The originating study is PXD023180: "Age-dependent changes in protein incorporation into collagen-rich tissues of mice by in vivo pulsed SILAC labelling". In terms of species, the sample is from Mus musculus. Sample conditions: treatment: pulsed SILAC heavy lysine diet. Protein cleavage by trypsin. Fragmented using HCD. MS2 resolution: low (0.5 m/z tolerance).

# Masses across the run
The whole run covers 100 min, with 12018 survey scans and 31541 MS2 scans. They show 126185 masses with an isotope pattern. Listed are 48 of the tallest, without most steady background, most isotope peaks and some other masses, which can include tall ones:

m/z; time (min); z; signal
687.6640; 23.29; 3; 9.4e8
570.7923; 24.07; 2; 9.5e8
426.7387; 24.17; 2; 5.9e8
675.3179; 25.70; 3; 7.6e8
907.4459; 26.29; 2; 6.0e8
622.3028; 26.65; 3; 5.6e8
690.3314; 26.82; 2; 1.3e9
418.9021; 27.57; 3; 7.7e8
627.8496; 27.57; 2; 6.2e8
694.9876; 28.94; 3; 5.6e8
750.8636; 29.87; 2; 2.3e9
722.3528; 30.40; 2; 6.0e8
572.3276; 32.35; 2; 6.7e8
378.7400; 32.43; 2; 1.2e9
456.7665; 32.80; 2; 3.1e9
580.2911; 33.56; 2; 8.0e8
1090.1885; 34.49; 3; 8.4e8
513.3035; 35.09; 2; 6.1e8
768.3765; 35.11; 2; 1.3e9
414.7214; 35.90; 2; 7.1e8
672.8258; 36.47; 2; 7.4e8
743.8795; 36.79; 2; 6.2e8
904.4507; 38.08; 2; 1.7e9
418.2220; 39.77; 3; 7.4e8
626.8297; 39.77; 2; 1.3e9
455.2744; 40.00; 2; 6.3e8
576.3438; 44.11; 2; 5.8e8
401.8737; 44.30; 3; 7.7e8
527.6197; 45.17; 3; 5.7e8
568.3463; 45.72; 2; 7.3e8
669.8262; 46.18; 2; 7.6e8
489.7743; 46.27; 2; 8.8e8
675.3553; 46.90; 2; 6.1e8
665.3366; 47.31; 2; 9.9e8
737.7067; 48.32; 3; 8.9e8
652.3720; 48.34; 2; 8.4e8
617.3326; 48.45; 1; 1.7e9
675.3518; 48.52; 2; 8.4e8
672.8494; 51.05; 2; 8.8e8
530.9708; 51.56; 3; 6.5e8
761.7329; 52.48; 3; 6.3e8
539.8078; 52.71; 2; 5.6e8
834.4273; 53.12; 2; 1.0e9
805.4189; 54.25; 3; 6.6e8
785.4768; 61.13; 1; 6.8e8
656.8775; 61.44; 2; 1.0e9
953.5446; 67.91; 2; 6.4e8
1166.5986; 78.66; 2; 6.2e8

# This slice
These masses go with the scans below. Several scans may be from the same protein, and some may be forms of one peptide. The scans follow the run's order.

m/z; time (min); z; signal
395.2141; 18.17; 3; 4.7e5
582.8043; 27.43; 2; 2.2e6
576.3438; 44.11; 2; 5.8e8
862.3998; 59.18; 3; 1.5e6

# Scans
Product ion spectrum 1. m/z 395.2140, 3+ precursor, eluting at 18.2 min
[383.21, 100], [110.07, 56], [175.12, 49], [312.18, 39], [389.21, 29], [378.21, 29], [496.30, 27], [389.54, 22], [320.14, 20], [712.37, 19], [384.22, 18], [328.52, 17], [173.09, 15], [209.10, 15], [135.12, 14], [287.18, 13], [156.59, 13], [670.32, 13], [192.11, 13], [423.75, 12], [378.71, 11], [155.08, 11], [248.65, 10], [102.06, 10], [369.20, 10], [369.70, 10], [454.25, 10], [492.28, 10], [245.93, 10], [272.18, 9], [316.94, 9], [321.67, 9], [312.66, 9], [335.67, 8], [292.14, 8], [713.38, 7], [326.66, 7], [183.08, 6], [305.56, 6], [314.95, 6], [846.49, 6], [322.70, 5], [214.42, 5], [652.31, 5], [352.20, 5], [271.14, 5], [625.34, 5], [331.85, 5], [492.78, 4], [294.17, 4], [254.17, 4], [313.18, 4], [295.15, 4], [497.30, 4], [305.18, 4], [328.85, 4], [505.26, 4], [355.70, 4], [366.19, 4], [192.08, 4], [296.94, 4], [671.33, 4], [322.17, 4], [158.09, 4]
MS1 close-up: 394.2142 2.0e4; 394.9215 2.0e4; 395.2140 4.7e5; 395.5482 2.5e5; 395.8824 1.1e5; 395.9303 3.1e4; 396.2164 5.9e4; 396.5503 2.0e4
Ions assigned: none made
Proposed sequence: unidentified

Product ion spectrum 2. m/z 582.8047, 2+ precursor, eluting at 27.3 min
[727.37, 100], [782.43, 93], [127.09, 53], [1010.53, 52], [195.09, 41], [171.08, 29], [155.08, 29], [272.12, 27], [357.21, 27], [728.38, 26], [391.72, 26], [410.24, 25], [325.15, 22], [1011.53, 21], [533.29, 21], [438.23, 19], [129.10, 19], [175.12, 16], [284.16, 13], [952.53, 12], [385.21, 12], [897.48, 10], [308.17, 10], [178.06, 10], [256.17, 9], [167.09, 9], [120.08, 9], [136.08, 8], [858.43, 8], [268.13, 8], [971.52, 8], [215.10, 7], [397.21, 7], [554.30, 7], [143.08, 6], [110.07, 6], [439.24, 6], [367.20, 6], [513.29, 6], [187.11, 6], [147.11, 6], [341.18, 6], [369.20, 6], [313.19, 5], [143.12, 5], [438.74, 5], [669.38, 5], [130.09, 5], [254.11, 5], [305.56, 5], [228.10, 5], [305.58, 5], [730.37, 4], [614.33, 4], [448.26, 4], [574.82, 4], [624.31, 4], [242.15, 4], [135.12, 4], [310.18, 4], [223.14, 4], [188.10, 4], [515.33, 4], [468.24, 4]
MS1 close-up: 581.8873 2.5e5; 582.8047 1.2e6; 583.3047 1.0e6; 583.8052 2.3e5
Ions assigned: y1 (175.12), y6 (614.33), y7 (727.37), y9 (897.48), y11 2+ (554.30), b2 (171.08), b3 (268.13), b4 (325.15), b5 (438.23), y2-H2O (272.12), b6-H2O (533.29), a2 (143.08), a5 (410.24), y7 M+1 (728.38)
Proposed sequence: GLPGP(+15.99)LGPP(+15.99)GDR [35%] / GLP(+15.99)GPLGPP(+15.99)GDR [35%]

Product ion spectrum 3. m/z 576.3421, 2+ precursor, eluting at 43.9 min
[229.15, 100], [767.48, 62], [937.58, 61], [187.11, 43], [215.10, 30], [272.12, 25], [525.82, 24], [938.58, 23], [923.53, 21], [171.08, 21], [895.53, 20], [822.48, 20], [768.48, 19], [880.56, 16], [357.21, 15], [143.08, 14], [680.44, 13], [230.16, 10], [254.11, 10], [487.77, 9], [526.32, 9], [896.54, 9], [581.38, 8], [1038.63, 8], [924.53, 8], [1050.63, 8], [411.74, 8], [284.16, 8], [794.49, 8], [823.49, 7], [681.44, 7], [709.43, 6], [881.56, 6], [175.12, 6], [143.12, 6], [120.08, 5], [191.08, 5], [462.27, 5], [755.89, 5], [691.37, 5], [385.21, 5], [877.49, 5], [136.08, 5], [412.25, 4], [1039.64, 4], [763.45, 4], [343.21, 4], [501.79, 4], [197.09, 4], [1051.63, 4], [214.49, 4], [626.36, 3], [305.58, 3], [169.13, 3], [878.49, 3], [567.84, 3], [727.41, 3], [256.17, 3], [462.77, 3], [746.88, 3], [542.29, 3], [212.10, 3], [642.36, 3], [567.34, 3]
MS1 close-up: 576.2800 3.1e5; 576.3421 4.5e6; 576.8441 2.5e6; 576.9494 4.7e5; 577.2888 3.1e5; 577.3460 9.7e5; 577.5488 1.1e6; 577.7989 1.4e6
Ions assigned: y1 (175.12), y2 (272.12), y3 (385.21), y6 (626.36), b2 (143.08), b5 (526.32), b8 (767.48), b9 (880.56), y2-H2O (254.11), precursor-H2O 2+ (567.34), b8 M+1 (768.48), b9 M+1 (881.56)
Proposed sequence: AARARSPGLPR [20%] / GITIDISLWK(+6.02) [10%]

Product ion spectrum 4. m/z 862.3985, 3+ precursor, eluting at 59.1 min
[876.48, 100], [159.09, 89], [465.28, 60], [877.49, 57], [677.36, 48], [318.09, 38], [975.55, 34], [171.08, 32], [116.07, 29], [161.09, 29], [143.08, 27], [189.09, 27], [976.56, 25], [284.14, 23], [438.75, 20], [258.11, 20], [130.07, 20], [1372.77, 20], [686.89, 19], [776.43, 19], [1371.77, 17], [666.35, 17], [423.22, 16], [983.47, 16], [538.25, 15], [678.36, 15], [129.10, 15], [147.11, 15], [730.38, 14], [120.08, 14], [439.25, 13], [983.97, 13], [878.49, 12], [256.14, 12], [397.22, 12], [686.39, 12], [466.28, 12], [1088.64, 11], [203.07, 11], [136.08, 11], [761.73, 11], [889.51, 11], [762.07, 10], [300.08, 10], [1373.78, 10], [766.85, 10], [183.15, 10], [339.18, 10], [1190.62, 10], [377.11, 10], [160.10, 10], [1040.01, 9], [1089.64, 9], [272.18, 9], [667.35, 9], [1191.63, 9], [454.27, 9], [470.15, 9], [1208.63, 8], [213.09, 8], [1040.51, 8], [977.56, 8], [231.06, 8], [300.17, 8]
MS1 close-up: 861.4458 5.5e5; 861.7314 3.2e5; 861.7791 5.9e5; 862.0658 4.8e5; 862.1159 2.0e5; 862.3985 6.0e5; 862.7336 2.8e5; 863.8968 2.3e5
Ions assigned: y1 (147.11), b8 2+ (439.25), b14 3+ (465.28), b22 2+ (1040.51), y1-H2O (129.10), y1-NH3 or b2 2+ (130.07), b16 2+ or y25 3+ (776.43)
Proposed sequence: KEKEHPAGGASGEDASGPGTQ(+0.98)SETAGK via the M+1 peak [30%] / KEKEHPAGGASGEDASGPGTQSETAGK via the M+2 peak [20%]

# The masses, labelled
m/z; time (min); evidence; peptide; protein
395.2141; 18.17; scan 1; unknown; -
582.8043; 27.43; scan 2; GLPGP(+15.99)LGPP(+15.99)GDR (only a guess); Col9a3, if the peptide is right
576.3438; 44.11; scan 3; AARARSPGLPR (only a guess); -
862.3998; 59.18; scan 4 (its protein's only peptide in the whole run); KEKEHPAGGASGEDASGPGTQ(+0.98)SETAGK via the M+1 peak (only a guess); Numa1, if the peptide is right (rests on one peptide)